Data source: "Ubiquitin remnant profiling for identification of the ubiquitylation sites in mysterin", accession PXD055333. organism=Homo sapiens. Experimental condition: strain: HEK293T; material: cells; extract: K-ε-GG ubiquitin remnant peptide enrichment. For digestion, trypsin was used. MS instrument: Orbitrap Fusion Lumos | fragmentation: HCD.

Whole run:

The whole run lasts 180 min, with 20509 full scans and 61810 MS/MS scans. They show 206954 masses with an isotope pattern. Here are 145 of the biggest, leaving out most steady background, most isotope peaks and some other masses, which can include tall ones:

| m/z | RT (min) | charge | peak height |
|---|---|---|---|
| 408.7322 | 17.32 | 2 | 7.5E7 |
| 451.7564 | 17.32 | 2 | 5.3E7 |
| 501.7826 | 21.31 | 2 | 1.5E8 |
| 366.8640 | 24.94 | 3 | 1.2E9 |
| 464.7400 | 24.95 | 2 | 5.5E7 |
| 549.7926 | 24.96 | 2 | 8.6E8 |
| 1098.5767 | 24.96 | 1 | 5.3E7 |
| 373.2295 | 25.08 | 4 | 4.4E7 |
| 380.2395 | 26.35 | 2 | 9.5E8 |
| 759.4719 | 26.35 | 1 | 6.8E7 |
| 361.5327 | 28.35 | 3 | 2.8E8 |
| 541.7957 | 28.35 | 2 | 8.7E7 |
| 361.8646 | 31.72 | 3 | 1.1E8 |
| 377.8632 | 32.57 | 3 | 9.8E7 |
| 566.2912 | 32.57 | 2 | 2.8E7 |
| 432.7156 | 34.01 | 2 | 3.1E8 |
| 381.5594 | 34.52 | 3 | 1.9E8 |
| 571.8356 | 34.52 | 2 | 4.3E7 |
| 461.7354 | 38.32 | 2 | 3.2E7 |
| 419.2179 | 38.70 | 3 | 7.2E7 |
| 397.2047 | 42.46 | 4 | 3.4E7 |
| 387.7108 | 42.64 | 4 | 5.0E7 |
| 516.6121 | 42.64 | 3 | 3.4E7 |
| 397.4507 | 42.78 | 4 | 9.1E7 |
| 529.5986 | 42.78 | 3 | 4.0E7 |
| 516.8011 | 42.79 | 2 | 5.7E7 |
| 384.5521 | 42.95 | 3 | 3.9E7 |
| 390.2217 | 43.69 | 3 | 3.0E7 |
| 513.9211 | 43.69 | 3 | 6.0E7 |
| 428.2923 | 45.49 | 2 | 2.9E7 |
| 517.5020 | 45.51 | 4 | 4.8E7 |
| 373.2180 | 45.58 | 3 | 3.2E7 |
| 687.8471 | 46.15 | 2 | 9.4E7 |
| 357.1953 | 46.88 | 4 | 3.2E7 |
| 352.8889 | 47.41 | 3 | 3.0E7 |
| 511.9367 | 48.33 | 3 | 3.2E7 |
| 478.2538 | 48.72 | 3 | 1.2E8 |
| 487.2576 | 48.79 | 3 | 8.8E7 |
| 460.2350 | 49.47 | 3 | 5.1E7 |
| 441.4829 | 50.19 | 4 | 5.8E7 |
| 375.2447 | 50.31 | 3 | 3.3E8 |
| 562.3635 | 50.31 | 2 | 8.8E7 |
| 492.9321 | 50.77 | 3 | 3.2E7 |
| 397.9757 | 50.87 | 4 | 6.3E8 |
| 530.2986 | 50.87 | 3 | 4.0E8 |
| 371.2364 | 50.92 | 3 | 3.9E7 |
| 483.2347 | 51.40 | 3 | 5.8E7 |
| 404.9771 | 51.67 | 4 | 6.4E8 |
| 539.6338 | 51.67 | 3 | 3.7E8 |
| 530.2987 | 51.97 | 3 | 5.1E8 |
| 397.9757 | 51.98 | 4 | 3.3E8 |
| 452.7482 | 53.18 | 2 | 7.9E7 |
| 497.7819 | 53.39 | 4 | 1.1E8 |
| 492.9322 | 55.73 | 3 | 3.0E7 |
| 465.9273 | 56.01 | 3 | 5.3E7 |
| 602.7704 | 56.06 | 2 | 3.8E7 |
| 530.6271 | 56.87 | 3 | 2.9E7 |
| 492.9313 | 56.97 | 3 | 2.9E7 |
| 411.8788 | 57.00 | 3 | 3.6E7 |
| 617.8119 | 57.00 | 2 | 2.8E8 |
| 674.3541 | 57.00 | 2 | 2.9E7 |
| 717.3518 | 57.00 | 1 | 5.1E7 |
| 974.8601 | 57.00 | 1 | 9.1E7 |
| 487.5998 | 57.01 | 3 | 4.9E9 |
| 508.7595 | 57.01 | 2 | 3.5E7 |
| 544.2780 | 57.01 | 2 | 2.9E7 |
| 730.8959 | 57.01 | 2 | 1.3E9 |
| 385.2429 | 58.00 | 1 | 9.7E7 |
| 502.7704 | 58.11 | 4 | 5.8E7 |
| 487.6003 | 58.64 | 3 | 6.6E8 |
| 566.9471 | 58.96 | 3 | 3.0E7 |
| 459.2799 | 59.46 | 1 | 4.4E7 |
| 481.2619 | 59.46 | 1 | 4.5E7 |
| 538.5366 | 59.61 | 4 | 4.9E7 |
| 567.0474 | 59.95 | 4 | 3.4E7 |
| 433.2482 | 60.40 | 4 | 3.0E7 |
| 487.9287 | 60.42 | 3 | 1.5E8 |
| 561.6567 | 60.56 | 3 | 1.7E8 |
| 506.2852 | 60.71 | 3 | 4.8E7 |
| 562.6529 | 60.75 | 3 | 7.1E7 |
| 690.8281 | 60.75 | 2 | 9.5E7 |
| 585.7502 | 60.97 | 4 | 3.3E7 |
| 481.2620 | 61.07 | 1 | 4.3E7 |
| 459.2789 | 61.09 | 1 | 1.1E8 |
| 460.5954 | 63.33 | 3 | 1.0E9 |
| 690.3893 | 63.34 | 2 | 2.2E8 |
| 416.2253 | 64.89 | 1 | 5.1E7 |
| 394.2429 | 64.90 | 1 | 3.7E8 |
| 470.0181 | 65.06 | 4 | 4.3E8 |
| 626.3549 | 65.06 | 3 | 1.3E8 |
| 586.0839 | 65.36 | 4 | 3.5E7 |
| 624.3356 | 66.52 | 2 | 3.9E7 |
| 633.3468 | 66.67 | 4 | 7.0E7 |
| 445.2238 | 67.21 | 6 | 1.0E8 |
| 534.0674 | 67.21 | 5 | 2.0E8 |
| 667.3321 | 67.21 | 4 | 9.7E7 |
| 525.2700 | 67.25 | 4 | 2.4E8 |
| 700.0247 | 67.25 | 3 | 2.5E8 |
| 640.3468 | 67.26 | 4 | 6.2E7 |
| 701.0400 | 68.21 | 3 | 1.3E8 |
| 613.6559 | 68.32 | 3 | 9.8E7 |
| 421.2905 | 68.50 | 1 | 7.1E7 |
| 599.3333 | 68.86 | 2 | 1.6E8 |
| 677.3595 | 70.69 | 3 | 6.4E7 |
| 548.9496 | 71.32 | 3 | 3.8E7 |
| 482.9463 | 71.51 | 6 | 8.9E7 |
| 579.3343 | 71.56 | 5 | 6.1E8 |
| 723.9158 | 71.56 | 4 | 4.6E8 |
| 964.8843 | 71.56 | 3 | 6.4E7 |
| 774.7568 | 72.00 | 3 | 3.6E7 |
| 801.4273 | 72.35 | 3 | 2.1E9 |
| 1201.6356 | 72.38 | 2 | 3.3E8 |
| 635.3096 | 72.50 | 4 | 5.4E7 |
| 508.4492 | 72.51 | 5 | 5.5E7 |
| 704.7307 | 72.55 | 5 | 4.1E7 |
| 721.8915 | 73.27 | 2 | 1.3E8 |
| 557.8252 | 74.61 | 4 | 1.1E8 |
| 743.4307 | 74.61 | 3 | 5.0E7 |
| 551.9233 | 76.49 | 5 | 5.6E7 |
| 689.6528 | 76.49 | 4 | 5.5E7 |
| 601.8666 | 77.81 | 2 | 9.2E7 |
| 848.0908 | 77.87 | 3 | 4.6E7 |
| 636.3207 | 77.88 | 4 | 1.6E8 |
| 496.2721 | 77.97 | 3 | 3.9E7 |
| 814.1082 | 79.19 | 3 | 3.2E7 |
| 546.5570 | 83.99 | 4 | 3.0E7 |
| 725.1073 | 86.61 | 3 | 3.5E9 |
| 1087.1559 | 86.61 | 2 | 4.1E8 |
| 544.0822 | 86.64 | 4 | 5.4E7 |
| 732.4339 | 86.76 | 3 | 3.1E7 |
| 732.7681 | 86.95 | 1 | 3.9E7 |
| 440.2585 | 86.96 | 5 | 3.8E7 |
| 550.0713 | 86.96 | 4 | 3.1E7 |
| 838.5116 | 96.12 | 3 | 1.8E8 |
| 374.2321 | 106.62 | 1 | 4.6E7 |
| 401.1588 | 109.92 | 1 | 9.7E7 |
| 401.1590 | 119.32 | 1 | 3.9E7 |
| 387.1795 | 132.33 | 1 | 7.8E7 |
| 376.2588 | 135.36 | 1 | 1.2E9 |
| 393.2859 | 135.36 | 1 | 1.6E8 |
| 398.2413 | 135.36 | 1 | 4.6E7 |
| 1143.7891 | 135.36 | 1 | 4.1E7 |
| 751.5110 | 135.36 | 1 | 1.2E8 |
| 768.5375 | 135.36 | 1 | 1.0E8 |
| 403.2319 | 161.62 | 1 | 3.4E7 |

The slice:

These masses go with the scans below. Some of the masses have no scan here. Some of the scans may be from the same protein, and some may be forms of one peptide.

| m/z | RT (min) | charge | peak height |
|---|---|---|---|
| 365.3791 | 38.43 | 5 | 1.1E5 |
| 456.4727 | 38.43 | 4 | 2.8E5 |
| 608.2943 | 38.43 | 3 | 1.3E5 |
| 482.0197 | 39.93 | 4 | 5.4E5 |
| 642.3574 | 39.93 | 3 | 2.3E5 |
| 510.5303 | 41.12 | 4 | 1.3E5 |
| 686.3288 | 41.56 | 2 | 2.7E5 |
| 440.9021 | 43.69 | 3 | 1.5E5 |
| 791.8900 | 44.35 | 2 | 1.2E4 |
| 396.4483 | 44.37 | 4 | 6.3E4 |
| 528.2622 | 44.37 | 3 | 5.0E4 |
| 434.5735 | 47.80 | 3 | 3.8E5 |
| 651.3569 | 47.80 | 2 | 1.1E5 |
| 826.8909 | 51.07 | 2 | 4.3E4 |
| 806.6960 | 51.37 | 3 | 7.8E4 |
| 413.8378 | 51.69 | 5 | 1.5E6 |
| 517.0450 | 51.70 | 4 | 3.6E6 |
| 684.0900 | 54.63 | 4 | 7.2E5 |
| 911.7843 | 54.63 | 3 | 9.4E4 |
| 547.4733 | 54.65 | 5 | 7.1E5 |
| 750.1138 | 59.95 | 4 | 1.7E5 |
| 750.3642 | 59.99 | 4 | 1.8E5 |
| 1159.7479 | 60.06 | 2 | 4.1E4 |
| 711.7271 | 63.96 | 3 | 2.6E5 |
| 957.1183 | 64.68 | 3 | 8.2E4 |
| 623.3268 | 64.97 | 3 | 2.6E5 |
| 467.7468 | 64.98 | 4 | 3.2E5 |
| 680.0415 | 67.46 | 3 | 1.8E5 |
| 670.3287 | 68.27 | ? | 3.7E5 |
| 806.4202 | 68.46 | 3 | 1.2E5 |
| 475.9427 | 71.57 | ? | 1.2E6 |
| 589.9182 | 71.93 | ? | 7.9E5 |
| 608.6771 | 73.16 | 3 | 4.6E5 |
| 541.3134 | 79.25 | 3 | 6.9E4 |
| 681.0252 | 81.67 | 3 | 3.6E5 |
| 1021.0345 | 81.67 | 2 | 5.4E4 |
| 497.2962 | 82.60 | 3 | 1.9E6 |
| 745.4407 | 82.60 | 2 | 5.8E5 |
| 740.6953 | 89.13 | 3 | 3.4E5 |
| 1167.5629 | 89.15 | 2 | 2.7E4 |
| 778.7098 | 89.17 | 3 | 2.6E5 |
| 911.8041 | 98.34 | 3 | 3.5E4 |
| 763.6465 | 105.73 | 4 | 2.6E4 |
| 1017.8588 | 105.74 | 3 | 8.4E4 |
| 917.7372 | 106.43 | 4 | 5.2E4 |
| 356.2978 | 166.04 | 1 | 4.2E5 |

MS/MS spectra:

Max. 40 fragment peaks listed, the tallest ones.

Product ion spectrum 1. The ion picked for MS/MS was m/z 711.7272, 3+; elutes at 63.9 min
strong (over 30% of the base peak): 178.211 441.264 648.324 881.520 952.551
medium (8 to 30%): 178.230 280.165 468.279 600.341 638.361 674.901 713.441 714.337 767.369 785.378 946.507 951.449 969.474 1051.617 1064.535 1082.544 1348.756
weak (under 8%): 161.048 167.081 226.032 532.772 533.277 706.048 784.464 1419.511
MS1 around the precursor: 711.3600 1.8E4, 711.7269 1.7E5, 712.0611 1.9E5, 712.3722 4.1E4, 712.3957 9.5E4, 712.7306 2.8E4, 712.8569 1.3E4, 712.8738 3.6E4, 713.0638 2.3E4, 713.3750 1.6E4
Peptide candidates: {"QGQETAVAPSLVAPALNK[GG]PK": 0.85}
From: Microtubule-associated protein RP/EB family member 1 (MAPRE1, Q15691)
Peaks accounted for:
ion	m/z
y4	600.341
y5	713.441
y6	784.464
y7	881.520
y7(2+)	441.264
y8	952.551
y9	1051.617
y12(2+)	674.901
b7	714.337
b8	785.378
b10	969.474
b11	1082.544
b8-H2O	767.369
b10-H2O	951.449
b11-H2O	1064.535
precursor-NH3(3+)	706.048
PSLVA internal	468.279
PALNK[GG] internal	638.361

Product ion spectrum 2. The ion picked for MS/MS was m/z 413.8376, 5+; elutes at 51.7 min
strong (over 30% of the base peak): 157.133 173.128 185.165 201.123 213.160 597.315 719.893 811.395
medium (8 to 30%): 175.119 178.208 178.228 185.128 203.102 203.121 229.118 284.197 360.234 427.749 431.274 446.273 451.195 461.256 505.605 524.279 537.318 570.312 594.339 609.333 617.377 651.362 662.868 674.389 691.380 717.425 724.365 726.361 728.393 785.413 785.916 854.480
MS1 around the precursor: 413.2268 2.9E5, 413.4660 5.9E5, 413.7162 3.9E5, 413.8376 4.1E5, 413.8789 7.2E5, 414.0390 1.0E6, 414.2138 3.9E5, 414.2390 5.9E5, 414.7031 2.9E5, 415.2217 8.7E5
Peptide candidates: {"ALVIVMGK[GG]EGVHGGTLNKK": 0.90}
From: Isoform IIb of Profilin-2 (PFN2, P35080-2)
Peaks accounted for:
ion	m/z
y7	717.425
y8	854.480
y8(2+)	427.749
y11(2+)	570.312
y12(2+)	691.380
y12(3+)	461.256
y13(2+)	719.893
y14(2+)	785.413
b2	185.128
b3	284.197
a2	157.133
y14(2+) M+1	785.916

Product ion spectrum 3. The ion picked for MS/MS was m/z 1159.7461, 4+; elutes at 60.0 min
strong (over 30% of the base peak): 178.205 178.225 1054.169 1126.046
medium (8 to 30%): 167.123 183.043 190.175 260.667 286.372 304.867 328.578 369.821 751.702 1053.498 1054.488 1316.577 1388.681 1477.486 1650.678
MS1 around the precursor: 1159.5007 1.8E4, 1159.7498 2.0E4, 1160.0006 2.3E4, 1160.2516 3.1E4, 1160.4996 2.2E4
Peptide candidates: no reliable match

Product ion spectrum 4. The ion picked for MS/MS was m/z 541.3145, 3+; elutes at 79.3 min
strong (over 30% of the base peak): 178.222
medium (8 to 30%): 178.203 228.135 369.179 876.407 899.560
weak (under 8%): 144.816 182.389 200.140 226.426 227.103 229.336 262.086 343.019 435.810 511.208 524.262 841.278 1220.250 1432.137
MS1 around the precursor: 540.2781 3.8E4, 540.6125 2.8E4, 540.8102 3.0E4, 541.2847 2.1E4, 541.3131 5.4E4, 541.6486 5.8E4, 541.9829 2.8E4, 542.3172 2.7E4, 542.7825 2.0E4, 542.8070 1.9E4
Peptide candidates: {"[Gln->pyro-Glu]-QADVNLVNAK[GG]LLVK": 0.30, "[Gln->pyro-Glu]-QADVNLVNAKLLVK[GG]": 0.30}
The site of the modification is ambiguous.
From: D-3-phosphoglycerate dehydrogenase (PHGDH, O43175), if the peptide is right
Peaks accounted for under the best match:
ion	m/z
y7	899.560
b5	511.208

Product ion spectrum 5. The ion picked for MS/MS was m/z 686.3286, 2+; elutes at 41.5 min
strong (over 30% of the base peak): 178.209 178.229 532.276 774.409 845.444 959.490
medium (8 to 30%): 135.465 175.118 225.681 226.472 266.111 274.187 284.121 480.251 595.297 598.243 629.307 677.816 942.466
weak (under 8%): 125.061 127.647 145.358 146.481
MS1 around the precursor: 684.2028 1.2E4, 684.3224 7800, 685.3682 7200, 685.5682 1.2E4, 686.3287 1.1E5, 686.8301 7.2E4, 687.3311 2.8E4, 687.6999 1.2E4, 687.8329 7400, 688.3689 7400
Peptide candidates: {"[Gln->pyro-Glu]-QATENAK[GG]EEVR": 0.99}
From: Elongation factor 1-gamma (EEF1G, P26641)
Peaks accounted for:
ion	m/z
y1	175.118
y2	274.187
y4	532.276
y5	774.409
y6	845.444
y7	959.490
y7(2+)	480.251
y9(2+)	595.297
b3	284.121
b6	598.243
y7-NH3	942.466
b3-H2O	266.111
precursor-NH3(2+)	677.816

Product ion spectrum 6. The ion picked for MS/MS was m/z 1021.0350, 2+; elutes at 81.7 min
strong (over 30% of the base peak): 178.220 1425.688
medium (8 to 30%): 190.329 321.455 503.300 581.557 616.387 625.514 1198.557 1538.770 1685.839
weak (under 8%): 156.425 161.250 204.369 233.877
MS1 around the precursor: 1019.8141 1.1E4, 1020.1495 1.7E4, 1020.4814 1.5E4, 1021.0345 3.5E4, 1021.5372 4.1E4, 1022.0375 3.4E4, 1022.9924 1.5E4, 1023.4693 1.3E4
Peptide candidates: {"K[GG]LFIGGLSFETTEESLR": 0.90}
From: Heterogeneous nuclear ribonucleoproteins A2/B1 (HNRNPA2B1, P22626)
Peaks accounted for:
ion	m/z
y10	1198.557
y13	1425.688
y14	1538.770
y15	1685.839
b3	503.300
b4	616.387

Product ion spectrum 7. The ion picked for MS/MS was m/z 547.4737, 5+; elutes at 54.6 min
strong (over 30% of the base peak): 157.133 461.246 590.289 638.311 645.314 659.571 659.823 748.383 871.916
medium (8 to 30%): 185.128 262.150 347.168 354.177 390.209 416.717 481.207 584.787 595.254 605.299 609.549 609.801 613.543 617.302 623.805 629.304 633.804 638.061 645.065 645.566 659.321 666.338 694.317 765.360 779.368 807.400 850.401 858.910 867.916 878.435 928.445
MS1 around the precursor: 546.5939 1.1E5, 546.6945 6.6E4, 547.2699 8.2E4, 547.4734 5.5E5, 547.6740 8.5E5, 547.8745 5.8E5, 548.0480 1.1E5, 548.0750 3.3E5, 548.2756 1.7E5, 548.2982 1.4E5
Peptide candidates: {"ALVDHENVISC[Carbamidomethyl]PHLGASTK[GG]EAQSR": 0.90}
From: D-3-phosphoglycerate dehydrogenase (PHGDH, O43175)
Peaks accounted for:
ion	m/z
y2	262.150
y3	390.209
y4	461.246
y5	590.289
y6(2+)	416.717
y13(2+)	748.383
y15(2+)	871.916
y22(3+)	850.401
b2	185.128
b7	779.368
b8	878.435
b12-H2O(2+)	659.321
a2	157.133
VDHE internal	481.207

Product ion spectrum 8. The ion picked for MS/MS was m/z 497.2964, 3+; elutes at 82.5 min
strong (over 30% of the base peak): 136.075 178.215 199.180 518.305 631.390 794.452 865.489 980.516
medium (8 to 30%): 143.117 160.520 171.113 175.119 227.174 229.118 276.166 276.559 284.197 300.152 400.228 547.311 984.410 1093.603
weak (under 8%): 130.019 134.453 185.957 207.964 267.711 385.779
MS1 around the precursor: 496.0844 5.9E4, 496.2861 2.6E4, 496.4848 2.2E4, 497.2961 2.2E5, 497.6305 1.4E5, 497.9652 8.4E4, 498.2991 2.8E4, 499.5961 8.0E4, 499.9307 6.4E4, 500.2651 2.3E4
Peptide candidates: {"ILGLLDAYLK[GG]TR": 0.99}
From: Elongation factor 1-gamma (EEF1G, P26641)
Peaks accounted for:
ion	m/z
y1	175.119
y2	276.166
y3	518.305
y4	631.390
y5	794.452
y6	865.489
y7	980.516
y8	1093.603
y8(2+)	547.311
b2	227.174
b3	284.197
a2	199.180
LG-CO internal	143.117
LG internal	171.113
LD internal	229.118
imm Y	136.075

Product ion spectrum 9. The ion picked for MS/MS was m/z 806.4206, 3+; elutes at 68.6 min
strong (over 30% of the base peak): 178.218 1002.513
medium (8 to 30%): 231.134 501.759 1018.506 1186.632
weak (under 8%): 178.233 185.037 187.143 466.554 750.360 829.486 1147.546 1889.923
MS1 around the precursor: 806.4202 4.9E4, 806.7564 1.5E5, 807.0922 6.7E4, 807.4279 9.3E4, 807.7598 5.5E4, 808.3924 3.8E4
Peptide candidates: unidentified

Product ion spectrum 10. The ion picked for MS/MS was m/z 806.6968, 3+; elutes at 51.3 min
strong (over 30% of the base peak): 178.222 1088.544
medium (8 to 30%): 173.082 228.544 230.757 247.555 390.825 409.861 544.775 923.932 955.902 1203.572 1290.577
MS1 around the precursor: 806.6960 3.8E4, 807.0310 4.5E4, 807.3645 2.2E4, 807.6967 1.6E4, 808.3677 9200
Peptide candidates: {"EENQAGPEATTSDPQDLDMK[GG]K": 0.50, "EENQAGPEATTSDPQDLDMKK[GG]": 0.10}
The site of the modification is ambiguous.
From: Paralemmin-1 (PALM, O75781), if the peptide is right
Peaks accounted for under the best match:
ion	m/z
y8	1088.544
y8(2+)	544.775
y9	1203.572
y16(2+)	923.932

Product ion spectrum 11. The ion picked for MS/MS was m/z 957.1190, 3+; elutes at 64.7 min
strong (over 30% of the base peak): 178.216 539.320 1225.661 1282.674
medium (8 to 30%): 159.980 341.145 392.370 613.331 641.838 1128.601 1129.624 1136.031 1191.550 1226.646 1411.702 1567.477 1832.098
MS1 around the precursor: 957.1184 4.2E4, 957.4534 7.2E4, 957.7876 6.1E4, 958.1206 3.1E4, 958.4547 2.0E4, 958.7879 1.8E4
Peptide candidates: {"EQTLQGAEEDEDLEGPPSYK[GG]PPTPK": 0.60}
From: Nectin-2 (NECTIN2, Q92692), if the peptide is right
Peaks accounted for:
ion	m/z
y5	539.320
y9	1128.601
y10	1225.661
y10(2+)	613.331
y11	1282.674
y11(2+)	641.838
y12	1411.702
b3-H2O	341.145

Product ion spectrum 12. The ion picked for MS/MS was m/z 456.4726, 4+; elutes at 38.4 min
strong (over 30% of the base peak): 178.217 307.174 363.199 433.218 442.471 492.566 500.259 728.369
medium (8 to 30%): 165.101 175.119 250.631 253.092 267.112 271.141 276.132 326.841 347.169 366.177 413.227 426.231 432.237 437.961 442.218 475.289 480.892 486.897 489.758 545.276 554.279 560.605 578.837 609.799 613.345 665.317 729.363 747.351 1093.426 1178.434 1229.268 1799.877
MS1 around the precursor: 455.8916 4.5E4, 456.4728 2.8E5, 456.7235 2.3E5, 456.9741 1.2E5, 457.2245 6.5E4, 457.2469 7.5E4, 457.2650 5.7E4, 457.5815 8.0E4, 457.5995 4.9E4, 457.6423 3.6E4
Peptide candidates: {"SK[GG]EEQELHDIHSTR": 0.99}
From: Neuronal membrane glycoprotein M6-a (GPM6A, P51674)
Peaks accounted for:
ion	m/z
y1	175.119
y3	363.199
y4	500.259
y4(2+)	250.631
y5	613.345
y5(2+)	307.174
y6	728.369
y7(2+)	433.218
y8(2+)	489.758
y8(3+)	326.841
y9(2+)	554.279
y12(2+)	747.351
y9-H2O(2+)	545.276
y10-NH3(2+)	609.799
HD internal	253.092
LHD internal	366.177

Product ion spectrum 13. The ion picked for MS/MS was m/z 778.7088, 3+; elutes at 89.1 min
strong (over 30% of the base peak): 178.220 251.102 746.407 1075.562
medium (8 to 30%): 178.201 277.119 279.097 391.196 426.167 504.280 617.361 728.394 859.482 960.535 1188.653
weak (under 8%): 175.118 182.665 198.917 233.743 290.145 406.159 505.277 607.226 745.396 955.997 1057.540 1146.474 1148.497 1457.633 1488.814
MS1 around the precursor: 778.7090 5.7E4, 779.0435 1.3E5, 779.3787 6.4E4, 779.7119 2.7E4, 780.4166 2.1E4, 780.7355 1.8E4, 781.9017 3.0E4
Peptide candidates: {"DYFEEYGK[GG]IDTIEIITDR": 0.99}
From: Heterogeneous nuclear ribonucleoproteins A2/B1 (HNRNPA2B1, P22626)
Peaks accounted for:
ion	m/z
y1	175.118
y2	290.145
y3	391.196
y4	504.280
y5	617.361
y6	746.407
y7	859.482
y8	960.535
y9	1075.562
y10	1188.653
b2	279.097
b3	426.167
b8	1146.474
y6-H2O	728.394
y9-H2O	1057.540
b11-H2O	1457.633
a2	251.102
FE internal	277.119
FEE internal	406.159

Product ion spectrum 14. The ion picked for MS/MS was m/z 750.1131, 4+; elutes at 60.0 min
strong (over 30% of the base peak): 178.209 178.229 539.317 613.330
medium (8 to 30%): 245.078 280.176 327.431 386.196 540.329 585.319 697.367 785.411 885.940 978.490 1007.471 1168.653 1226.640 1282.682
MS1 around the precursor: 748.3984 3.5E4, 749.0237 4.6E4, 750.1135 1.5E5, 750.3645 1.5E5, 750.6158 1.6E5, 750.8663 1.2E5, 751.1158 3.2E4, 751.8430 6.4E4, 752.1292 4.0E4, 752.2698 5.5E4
Peptide candidates: {"KEQTLQGAEEDEDLEGPPSYK[GG]PPTPK": 0.60}
From: Nectin-2 (NECTIN2, Q92692), if the peptide is right
Peaks accounted for:
ion	m/z
y5	539.317
y10(2+)	613.330
y11	1282.682
b7	785.411

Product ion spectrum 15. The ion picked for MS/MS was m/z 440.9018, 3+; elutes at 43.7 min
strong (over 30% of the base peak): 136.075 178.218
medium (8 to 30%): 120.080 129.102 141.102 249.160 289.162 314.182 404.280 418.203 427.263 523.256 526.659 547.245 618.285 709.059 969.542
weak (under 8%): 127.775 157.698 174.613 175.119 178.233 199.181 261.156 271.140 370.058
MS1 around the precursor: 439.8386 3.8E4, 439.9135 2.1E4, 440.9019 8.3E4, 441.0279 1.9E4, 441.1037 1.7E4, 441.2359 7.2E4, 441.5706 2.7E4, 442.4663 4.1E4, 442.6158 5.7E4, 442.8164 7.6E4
Peptide candidates: {"YIK[GG]ALAEENR": 0.99}
From: Alpha-1,6-mannosylglycoprotein 6-beta-N-acetylglucosaminyltransferase A (MGAT5, Q09328)
Peaks accounted for:
ion	m/z
y1	175.119
y2	289.162
y3	418.203
y4	547.245
y5	618.285
a2	249.160
imm Y	136.075

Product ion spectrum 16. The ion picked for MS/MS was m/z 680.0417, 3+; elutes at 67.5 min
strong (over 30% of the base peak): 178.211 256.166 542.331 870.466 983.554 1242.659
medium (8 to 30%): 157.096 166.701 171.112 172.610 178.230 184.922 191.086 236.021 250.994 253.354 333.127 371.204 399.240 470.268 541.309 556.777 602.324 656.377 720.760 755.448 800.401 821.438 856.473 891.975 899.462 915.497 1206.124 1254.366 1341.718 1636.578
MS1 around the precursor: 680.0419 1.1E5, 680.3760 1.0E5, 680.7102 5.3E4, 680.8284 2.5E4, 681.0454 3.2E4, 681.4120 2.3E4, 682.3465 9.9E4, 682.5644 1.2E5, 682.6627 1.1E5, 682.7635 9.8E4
Peptide candidates: {"GVVAAGK[GG]VC[Carbamidomethyl]VLDVNPQAVK": 0.99}
From: MAGUK p55 subfamily member 2 (MPP2, Q14168)
Peaks accounted for:
ion	m/z
y5	542.331
y6	656.377
y7	755.448
y8	870.466
y9	983.554
y11	1242.659
y12	1341.718
y15(2+)	856.473
y16(2+)	891.975
b2	157.096
b3	256.166
VA internal	171.112
AGK[GG] internal	371.204

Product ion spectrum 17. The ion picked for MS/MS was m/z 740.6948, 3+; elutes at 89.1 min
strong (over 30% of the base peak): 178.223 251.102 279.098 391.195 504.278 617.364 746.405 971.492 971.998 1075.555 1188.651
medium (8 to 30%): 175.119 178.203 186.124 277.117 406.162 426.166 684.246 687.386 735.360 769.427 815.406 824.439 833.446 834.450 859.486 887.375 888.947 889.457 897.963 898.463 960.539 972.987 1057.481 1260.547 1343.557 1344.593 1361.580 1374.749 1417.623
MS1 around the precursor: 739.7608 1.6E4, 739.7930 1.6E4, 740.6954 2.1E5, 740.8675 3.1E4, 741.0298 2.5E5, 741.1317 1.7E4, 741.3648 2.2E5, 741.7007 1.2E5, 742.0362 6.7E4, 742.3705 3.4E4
Compared with scan 13, this peptide measures about 114.04 Da lighter. Recurring here: scan 13's y3, y4, y5, y6, y7, y8, y9 and y10.
Peptide candidates: {"DYFEEYGKIDTIEIITDR": 0.99}
From: Heterogeneous nuclear ribonucleoproteins A2/B1 (HNRNPA2B1, P22626)
Peaks accounted for:
ion	m/z
y1	175.119
y3	391.195
y4	504.278
y5	617.364
y6	746.405
y7	859.486
y8	960.539
y9	1075.555
y10	1188.651
y12(2+)	687.386
y14(2+)	833.446
y15(2+)	897.963
y16(2+)	971.492
b2	279.098
b3	426.166
b5	684.246
b10	1260.547
b11	1361.580
y14-H2O(2+)	824.439
y15-H2O(2+)	888.947
y15-NH3(2+)	889.457
b11-H2O	1343.557
a2	251.102
GK internal	186.124
FE internal	277.117
FEE internal	406.162
y15(2+) M+1	898.463
y16(2+) M+1	971.998

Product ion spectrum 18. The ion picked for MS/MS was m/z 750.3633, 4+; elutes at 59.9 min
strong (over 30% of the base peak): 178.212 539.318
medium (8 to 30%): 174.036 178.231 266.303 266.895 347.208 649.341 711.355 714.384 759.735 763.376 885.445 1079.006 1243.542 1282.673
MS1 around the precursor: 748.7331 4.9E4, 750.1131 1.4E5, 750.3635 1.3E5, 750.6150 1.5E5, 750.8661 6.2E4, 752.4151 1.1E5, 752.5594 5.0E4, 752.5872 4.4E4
Peptide candidates: {"K[GG]EQTLQGAEEDEDLEGPPSYKPPTPK at M+1": 0.55}
From: Nectin-2 (NECTIN2, Q92692), if the peptide is right
Peaks accounted for:
ion	m/z
y5	539.318
y12(2+)	649.341
y16(2+)	885.445
b5	714.384

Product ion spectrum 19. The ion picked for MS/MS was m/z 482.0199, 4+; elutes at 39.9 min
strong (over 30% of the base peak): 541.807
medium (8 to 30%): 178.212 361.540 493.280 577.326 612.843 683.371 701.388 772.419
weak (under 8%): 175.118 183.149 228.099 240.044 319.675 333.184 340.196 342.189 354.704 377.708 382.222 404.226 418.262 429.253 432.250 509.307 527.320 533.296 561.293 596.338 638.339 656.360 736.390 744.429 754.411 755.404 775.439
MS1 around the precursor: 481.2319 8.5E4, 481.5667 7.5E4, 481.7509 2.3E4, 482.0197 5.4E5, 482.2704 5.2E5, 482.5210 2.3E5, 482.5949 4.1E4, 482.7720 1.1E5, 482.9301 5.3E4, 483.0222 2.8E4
Peptide candidates: {"KPLTSSSAAPQRPISTQR": 0.99}
From: Microtubule-associated protein RP/EB family member 1 (MAPRE1, Q15691)
Peaks accounted for:
ion	m/z
y1	175.118
y3	404.226
y7(2+)	429.253
y8(2+)	493.280
y9(2+)	541.807
y9(3+)	361.540
y10(2+)	577.326
y12(2+)	656.360
b5	527.320
b7	701.388
b8	772.419
b12(2+)	612.843
y9-NH3(2+)	533.296
b5-H2O	509.307
b6-H2O	596.338
b7-H2O	683.371
b7-H2O(2+)	342.189
b8-H2O	754.411
b8-H2O(2+)	377.708
a8	744.429
PQR internal	382.222

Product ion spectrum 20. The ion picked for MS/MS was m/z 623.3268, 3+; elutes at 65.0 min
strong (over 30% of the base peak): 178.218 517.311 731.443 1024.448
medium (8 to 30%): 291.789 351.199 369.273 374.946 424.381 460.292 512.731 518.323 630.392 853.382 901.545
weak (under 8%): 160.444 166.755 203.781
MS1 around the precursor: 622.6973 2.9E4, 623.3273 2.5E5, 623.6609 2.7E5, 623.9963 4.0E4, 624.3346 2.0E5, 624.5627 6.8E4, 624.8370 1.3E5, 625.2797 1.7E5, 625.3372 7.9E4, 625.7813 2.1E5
Peptide candidates: {"DREGFFTNGLTLGAK[GG]K": 0.85, "DREGFFTNGLTLGAKK[GG]": 0.05}
The site of the modification is ambiguous.
From: Isoform IIb of Profilin-2 (PFN2, P35080-2) (or a close relative)
Peaks accounted for under the best match:
ion	m/z
y3	460.292
y4	517.311
y5	630.392
y6	731.443
y8	901.545
b7	853.382
b9	1024.448
b9(2+)	512.731

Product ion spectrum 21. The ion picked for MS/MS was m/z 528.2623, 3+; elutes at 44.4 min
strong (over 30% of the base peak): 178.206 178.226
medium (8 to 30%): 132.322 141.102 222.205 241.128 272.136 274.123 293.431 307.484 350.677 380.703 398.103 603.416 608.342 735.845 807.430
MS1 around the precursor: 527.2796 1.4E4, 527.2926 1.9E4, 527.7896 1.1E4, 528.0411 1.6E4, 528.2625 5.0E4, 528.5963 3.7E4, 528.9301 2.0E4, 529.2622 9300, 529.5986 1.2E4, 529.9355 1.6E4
Peptide candidates: {"LC[Carbamidomethyl]EK[GG]MAQFDAKK": 0.85}
From: Elongation factor 1-gamma (EEF1G, P26641)
Peaks accounted for:
ion	m/z
y5	608.342
y7	807.430
b2	274.123

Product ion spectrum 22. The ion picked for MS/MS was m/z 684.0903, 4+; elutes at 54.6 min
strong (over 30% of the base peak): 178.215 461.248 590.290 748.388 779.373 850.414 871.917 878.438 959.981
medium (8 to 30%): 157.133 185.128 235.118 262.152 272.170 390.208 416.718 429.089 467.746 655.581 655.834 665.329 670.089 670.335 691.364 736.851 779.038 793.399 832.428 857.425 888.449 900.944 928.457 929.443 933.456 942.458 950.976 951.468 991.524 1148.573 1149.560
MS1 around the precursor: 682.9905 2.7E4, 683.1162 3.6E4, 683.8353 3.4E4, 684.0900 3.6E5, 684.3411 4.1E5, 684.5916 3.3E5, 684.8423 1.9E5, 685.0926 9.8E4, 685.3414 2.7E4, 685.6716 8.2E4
The same neutral mass as scan 7, at another charge and at about the same time. Shared peaks include that scan's y2, y3, y4, y5, y6(2+), y13(2+), y15(2+) and y22(3+).
Peptide candidates: {"ALVDHENVISC[Carbamidomethyl]PHLGASTK[GG]EAQSR": 0.99}
From: D-3-phosphoglycerate dehydrogenase (PHGDH, O43175)
Peaks accounted for:
ion	m/z
y2	262.152
y3	390.208
y4	461.248
y5	590.290
y6	832.428
y6(2+)	416.718
y10	1148.573
y13(2+)	748.388
y15(2+)	871.917
y16(2+)	928.457
y20(3+)	779.038
y22(3+)	850.414
b2	185.128
b6	665.329
b7	779.373
b8	878.438
b9	991.524
b13(2+)	736.851
b14(2+)	793.399
b16(2+)	857.425
b17(2+)	900.944
b18(2+)	951.468
b18-H2O(2+)	942.458
a2	157.133
PH internal	235.118

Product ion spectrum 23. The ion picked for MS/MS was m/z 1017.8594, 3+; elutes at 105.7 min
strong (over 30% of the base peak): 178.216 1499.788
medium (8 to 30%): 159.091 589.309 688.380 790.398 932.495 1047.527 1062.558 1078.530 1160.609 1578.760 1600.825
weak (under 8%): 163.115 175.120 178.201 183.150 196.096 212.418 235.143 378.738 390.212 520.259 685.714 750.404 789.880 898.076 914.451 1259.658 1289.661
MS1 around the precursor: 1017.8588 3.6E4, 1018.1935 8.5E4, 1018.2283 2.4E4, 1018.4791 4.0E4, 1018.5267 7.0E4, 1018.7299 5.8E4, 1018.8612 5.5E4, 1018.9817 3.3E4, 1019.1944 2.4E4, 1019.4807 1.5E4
Peptide candidates: {"YVWAATAGGVFQSITPIEIDMIVGK[GG]DR": 0.90}
From: Isoform IIb of Profilin-2 (PFN2, P35080-2) (or a close relative)
Peaks accounted for:
ion	m/z
y1	175.120
y4	589.309
y5	688.380
y7	932.495
y8	1047.527
y9	1160.609
y10	1289.661
y12	1499.788
y12(2+)	750.404
y13	1600.825
b4	520.259
a2	235.143
imm W	159.091

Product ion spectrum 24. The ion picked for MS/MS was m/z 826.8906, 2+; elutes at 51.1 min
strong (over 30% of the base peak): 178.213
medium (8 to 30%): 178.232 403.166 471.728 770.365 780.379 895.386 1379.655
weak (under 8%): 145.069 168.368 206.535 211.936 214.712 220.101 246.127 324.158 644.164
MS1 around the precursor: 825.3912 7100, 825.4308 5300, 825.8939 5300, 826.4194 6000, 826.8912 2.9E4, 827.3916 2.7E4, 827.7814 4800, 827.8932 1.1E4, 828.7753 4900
Peptide candidates: {"LC[Carbamidomethyl]ELK[GG]DC[Carbamidomethyl]SSLTGR": 0.90}
From: Death domain-associated protein 6 (DAXX, Q9UER7)
Peaks accounted for:
ion	m/z
y7	780.379
y8	895.386
y11	1379.655
b3	403.166
a2	246.127

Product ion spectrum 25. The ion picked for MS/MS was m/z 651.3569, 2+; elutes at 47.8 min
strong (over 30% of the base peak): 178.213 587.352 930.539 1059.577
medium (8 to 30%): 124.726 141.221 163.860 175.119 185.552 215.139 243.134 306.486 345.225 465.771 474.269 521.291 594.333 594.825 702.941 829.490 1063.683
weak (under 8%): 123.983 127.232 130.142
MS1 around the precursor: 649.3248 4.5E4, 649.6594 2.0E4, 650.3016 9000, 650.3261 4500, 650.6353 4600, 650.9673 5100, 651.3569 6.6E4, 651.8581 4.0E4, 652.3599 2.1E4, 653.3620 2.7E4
Peptide candidates: {"LEETK[GG]LEAVR": 0.99}
From: MAGUK p55 subfamily member 2 (MPP2, Q14168)
Peaks accounted for:
ion	m/z
y1	175.119
y3	345.225
y4	474.269
y5	587.352
y6	829.490
y7	930.539
y7(2+)	465.771
y8	1059.577
b2	243.134
y8-H2O(2+)	521.291
a2	215.139

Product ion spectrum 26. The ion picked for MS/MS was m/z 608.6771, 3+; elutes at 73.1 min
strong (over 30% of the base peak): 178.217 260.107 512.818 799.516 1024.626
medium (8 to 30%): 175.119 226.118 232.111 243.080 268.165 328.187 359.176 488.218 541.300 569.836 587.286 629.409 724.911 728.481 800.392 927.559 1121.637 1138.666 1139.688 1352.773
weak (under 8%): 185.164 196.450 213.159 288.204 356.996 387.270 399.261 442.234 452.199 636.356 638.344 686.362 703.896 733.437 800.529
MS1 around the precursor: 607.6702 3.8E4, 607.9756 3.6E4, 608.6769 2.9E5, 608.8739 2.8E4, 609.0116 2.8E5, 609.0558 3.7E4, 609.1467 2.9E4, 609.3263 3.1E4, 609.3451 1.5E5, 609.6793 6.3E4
Peptide candidates: {"VC[Carbamidomethyl]VLDVNPQAVK[GG]VLR": 0.99}
From: MAGUK p55 subfamily member 2 (MPP2, Q14168)
Peaks accounted for:
ion	m/z
y1	175.119
y2	288.204
y3	387.270
y4	629.409
y5	728.481
y6	799.516
y7	927.559
y8	1024.626
y8(2+)	512.818
y9	1138.666
y9(2+)	569.836
y11	1352.773
y12(2+)	733.437
b2	260.107
b3	359.176
b5	587.286
b6	686.362
b7	800.392
y9-NH3	1121.637
y12-NH3(2+)	724.911
a2	232.111
VL-CO internal	185.164
VL internal	213.159
PQ internal	226.118
VLD internal	328.187
C[Carbamidomethyl]VLD internal	488.218

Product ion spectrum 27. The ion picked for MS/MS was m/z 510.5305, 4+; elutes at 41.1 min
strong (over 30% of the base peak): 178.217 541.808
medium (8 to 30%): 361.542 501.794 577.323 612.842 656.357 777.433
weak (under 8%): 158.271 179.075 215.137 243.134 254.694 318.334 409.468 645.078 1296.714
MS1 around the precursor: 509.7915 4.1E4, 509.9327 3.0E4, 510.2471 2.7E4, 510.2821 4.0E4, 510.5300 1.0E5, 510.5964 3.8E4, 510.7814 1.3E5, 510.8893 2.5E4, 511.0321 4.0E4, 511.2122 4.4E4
Against scan 19, the neutral mass is about 114.04 Da heavier. The peaks in common include that scan's y9(2+), y9(3+), y10(2+) and y12(2+).
Peptide candidates: {"K[GG]PLTSSSAAPQRPISTQR": 0.60}
From: Microtubule-associated protein RP/EB family member 1 (MAPRE1, Q15691), if the peptide is right
Peaks accounted for:
ion	m/z
y9(2+)	541.808
y9(3+)	361.542
y10(2+)	577.323
y11(2+)	612.842
y12(2+)	656.357
LT internal	215.137

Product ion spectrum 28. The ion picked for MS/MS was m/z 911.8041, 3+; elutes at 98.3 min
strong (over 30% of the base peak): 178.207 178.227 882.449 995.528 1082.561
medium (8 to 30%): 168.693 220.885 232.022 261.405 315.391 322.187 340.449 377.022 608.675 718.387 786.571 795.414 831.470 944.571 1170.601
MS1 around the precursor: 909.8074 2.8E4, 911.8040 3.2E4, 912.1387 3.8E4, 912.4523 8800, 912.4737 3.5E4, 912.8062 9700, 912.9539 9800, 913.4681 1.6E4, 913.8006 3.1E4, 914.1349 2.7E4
Peptide candidates: {"KNAFASVILFGTNNSSSISGVW[Dioxidation]VFR": 0.35}
From: Elongation factor 1-gamma (EEF1G, P26641), if the peptide is right
Peaks accounted for:
ion	m/z
y2	322.187
y6	795.414
y7	882.449
y8	995.528
y9	1082.561
b7	718.387
b8	831.470

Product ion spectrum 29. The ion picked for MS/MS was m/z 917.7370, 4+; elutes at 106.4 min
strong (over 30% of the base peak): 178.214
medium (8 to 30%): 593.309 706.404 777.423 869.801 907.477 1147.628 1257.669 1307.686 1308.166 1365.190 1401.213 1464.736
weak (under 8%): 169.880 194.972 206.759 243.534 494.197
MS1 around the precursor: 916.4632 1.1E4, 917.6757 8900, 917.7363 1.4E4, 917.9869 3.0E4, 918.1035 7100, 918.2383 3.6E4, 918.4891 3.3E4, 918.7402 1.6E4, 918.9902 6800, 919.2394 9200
Peptide candidates: {"SLTGVVNAQALTSAFSPHTK[GG]PWIGLAEALGTLM[Oxidation]R": 0.60}
From: D-3-phosphoglycerate dehydrogenase (PHGDH, O43175), if the peptide is right
Peaks accounted for:
ion	m/z
y5	593.309
y6	706.404
y7	777.423
y11	1147.628
y23(2+)	1307.686

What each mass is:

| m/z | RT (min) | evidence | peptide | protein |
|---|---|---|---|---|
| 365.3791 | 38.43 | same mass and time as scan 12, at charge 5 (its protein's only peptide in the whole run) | SK[GG]EEQELHDIHSTR | GPM6A (rests on one peptide) |
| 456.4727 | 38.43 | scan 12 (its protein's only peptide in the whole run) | SK[GG]EEQELHDIHSTR | GPM6A (rests on one peptide) |
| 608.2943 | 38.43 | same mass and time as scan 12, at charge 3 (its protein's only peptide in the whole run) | SK[GG]EEQELHDIHSTR | GPM6A (rests on one peptide) |
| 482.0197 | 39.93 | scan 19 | KPLTSSSAAPQRPISTQR | MAPRE1 |
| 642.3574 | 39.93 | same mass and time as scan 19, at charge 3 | KPLTSSSAAPQRPISTQR | MAPRE1 |
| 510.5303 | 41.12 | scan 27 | K[GG]PLTSSSAAPQRPISTQR (uncertain) | MAPRE1, if the peptide is right |
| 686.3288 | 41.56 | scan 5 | [Gln->pyro-Glu]-QATENAK[GG]EEVR | EEF1G |
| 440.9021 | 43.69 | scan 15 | YIK[GG]ALAEENR | MGAT5 |
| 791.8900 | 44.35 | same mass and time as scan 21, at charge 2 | LC[Carbamidomethyl]EK[GG]MAQFDAKK | EEF1G |
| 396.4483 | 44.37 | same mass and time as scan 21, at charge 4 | LC[Carbamidomethyl]EK[GG]MAQFDAKK | EEF1G |
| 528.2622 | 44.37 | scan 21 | LC[Carbamidomethyl]EK[GG]MAQFDAKK | EEF1G |
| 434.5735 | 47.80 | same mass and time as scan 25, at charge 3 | LEETK[GG]LEAVR | MPP2 |
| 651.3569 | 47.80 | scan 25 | LEETK[GG]LEAVR | MPP2 |
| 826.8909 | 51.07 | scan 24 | LC[Carbamidomethyl]ELK[GG]DC[Carbamidomethyl]SSLTGR | DAXX |
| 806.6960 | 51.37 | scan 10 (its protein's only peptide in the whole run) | EENQAGPEATTSDPQDLDMK[GG]K (uncertain) | PALM, if the peptide is right (rests on one peptide) |
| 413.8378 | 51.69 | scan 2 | ALVIVMGK[GG]EGVHGGTLNKK | PFN2 |
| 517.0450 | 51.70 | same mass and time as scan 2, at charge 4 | ALVIVMGK[GG]EGVHGGTLNKK | PFN2 |
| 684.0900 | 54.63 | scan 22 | ALVDHENVISC[Carbamidomethyl]PHLGASTK[GG]EAQSR | PHGDH |
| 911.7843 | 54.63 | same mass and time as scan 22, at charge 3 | ALVDHENVISC[Carbamidomethyl]PHLGASTK[GG]EAQSR | PHGDH |
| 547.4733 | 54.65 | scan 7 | ALVDHENVISC[Carbamidomethyl]PHLGASTK[GG]EAQSR | PHGDH |
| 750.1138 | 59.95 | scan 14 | KEQTLQGAEEDEDLEGPPSYK[GG]PPTPK (uncertain) | NECTIN2, if the peptide is right |
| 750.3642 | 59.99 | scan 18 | K[GG]EQTLQGAEEDEDLEGPPSYKPPTPK at M+1 (uncertain) | NECTIN2, if the peptide is right |
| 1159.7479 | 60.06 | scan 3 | no label | - |
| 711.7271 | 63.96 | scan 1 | QGQETAVAPSLVAPALNK[GG]PK | MAPRE1 |
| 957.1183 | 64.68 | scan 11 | EQTLQGAEEDEDLEGPPSYK[GG]PPTPK (uncertain) | NECTIN2, if the peptide is right |
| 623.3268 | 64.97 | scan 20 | DREGFFTNGLTLGAK[GG]K (site uncertain) | PFN2 (or a close relative) |
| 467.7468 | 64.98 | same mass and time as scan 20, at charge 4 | DREGFFTNGLTLGAK[GG]K (site uncertain) | PFN2 (or a close relative) |
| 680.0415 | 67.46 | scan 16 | GVVAAGK[GG]VC[Carbamidomethyl]VLDVNPQAVK | MPP2 |
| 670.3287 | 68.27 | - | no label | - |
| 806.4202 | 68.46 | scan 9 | no label | - |
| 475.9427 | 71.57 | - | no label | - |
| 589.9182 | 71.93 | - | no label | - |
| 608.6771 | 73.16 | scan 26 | VC[Carbamidomethyl]VLDVNPQAVK[GG]VLR | MPP2 |
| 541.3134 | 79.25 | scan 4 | [Gln->pyro-Glu]-QADVNLVNAK[GG]LLVK (only a guess) | PHGDH, if the peptide is right |
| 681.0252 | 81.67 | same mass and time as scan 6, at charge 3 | K[GG]LFIGGLSFETTEESLR | HNRNPA2B1 |
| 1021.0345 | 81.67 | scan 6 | K[GG]LFIGGLSFETTEESLR | HNRNPA2B1 |
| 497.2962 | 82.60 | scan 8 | ILGLLDAYLK[GG]TR | EEF1G |
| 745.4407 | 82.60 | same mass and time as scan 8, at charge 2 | ILGLLDAYLK[GG]TR | EEF1G |
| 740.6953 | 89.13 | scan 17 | DYFEEYGKIDTIEIITDR | HNRNPA2B1 |
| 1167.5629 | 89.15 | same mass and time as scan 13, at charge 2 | DYFEEYGK[GG]IDTIEIITDR | HNRNPA2B1 |
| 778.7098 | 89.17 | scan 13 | DYFEEYGK[GG]IDTIEIITDR | HNRNPA2B1 |
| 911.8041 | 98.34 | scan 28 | KNAFASVILFGTNNSSSISGVW[Dioxidation]VFR (only a guess) | EEF1G, if the peptide is right |
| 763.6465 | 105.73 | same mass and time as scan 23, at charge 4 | YVWAATAGGVFQSITPIEIDMIVGK[GG]DR | PFN2 (or a close relative) |
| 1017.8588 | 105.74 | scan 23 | YVWAATAGGVFQSITPIEIDMIVGK[GG]DR | PFN2 (or a close relative) |
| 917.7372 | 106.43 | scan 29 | SLTGVVNAQALTSAFSPHTK[GG]PWIGLAEALGTLM[Oxidation]R (uncertain) | PHGDH, if the peptide is right |
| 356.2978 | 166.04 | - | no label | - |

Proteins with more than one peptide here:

- Scans 1 and 19: 2 peptides of Microtubule-associated protein RP/EB family member 1 (MAPRE1, Q15691). These scans cover residues 131-168 of its 268 residues. Scan 27 may belong here too.
- Scans 2, 20 and 23: 3 peptides of Isoform IIb of Profilin-2 (PFN2, P35080-2). These scans cover residues 30-70 and 109-127 of its 140 residues. 2 of the peptides could also come from a close relative.
- Scans 5, 8 and 21: 3 peptides of Elongation factor 1-gamma (EEF1G, P26641). These scans cover residues 126-136, 138-149 and 209-220 of its 437 residues. Scan 28 may belong here too.
- Scans 6, 13 and 17: 2 peptides of Heterogeneous nuclear ribonucleoproteins A2/B1 (HNRNPA2B1, P22626). These scans cover residues 22-38 and 130-147 of its 353 residues.
- Scans 16, 25 and 26: 3 peptides of MAGUK p55 subfamily member 2 (MPP2, Q14168). These scans cover residues 79-88 and 460-481 of its 576 residues.